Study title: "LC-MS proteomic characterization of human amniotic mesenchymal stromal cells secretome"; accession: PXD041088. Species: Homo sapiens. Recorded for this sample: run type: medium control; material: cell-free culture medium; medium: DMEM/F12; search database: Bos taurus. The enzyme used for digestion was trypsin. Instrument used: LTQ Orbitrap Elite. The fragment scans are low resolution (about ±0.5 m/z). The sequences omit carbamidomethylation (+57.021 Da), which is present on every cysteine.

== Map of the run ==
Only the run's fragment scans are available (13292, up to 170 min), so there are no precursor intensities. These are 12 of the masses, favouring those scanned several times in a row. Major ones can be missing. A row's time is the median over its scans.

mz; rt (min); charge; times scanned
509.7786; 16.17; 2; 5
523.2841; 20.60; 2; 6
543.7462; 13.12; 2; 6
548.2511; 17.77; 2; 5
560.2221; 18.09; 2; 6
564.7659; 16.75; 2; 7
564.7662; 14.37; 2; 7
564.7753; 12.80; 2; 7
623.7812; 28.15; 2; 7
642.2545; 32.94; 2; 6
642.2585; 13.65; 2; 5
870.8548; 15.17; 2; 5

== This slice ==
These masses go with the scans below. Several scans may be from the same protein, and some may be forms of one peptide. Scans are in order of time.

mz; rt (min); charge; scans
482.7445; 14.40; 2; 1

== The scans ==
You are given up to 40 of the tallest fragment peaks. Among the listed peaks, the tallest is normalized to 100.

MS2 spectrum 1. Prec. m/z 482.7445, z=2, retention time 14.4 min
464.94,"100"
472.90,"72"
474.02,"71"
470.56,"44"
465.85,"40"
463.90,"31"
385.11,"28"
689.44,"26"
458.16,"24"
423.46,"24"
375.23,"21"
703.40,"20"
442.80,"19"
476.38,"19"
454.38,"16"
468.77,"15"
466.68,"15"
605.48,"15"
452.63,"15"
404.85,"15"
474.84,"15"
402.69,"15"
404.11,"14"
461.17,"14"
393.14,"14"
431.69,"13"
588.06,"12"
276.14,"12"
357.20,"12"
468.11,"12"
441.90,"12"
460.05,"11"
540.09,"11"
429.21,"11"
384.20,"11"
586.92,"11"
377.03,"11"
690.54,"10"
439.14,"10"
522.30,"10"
Annotated peaks: 377.03 = b(3), 703.40 = y(6) or b(6)
Sequence: FNDNLVSR - 55%

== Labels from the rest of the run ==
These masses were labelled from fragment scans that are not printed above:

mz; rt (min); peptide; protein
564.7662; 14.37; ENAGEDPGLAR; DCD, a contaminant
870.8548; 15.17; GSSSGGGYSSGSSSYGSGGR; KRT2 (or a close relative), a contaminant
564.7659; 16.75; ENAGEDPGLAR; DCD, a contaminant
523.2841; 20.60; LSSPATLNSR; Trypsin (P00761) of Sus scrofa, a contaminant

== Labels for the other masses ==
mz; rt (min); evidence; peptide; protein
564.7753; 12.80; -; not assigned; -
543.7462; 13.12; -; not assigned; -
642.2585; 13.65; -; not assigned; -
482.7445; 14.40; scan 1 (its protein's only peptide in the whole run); FNDNLVSR (uncertain); SMC1B, if the peptide is right (rests on one peptide)
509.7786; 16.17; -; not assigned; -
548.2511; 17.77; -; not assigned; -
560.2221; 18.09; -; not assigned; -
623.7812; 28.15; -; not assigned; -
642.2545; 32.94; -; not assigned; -